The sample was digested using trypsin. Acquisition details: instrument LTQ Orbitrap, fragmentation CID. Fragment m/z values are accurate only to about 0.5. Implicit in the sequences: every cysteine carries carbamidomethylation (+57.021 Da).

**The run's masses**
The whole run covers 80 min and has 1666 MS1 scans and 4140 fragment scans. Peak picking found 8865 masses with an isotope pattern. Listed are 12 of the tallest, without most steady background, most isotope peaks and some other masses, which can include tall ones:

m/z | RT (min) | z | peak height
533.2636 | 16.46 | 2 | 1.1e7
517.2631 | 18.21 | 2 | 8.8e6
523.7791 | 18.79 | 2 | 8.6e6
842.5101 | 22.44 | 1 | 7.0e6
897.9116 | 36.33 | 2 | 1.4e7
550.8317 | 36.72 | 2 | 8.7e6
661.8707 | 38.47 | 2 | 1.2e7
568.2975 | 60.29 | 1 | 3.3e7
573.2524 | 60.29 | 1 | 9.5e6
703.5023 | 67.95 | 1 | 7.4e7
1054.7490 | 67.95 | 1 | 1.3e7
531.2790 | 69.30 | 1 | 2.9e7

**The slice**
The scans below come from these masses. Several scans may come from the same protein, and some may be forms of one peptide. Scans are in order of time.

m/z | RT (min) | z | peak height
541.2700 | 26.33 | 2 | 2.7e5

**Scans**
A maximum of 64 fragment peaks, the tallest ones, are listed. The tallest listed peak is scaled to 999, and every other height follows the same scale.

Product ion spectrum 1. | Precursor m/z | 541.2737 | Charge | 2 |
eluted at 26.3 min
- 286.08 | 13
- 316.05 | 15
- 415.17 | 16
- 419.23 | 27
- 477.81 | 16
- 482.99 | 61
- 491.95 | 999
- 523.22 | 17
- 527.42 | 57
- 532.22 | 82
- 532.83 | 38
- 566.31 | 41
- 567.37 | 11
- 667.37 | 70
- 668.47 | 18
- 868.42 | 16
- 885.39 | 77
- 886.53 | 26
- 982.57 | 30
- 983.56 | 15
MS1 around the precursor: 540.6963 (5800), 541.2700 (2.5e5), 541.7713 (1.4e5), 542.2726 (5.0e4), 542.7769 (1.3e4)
Call: LVAMTM(+15.99)GSGAK, very likely
Peaks accounted for: 419.23 -> y5, 566.31 -> y6 +M(+15.99), 667.37 -> y7 +T, 532.22 -> prec-H2O(2+), 567.37 -> y6 isotope, 668.47 -> y7 isotope

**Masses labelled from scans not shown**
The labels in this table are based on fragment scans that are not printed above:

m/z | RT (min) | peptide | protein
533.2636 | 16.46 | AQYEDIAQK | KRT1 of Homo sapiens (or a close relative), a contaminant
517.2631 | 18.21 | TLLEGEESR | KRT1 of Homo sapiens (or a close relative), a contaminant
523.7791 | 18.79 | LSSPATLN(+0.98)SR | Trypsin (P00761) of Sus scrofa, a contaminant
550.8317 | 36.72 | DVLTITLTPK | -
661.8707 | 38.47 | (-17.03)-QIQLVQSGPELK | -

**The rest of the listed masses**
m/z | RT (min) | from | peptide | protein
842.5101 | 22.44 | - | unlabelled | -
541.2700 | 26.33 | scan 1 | LVAMTM(+15.99)GSGAK | -
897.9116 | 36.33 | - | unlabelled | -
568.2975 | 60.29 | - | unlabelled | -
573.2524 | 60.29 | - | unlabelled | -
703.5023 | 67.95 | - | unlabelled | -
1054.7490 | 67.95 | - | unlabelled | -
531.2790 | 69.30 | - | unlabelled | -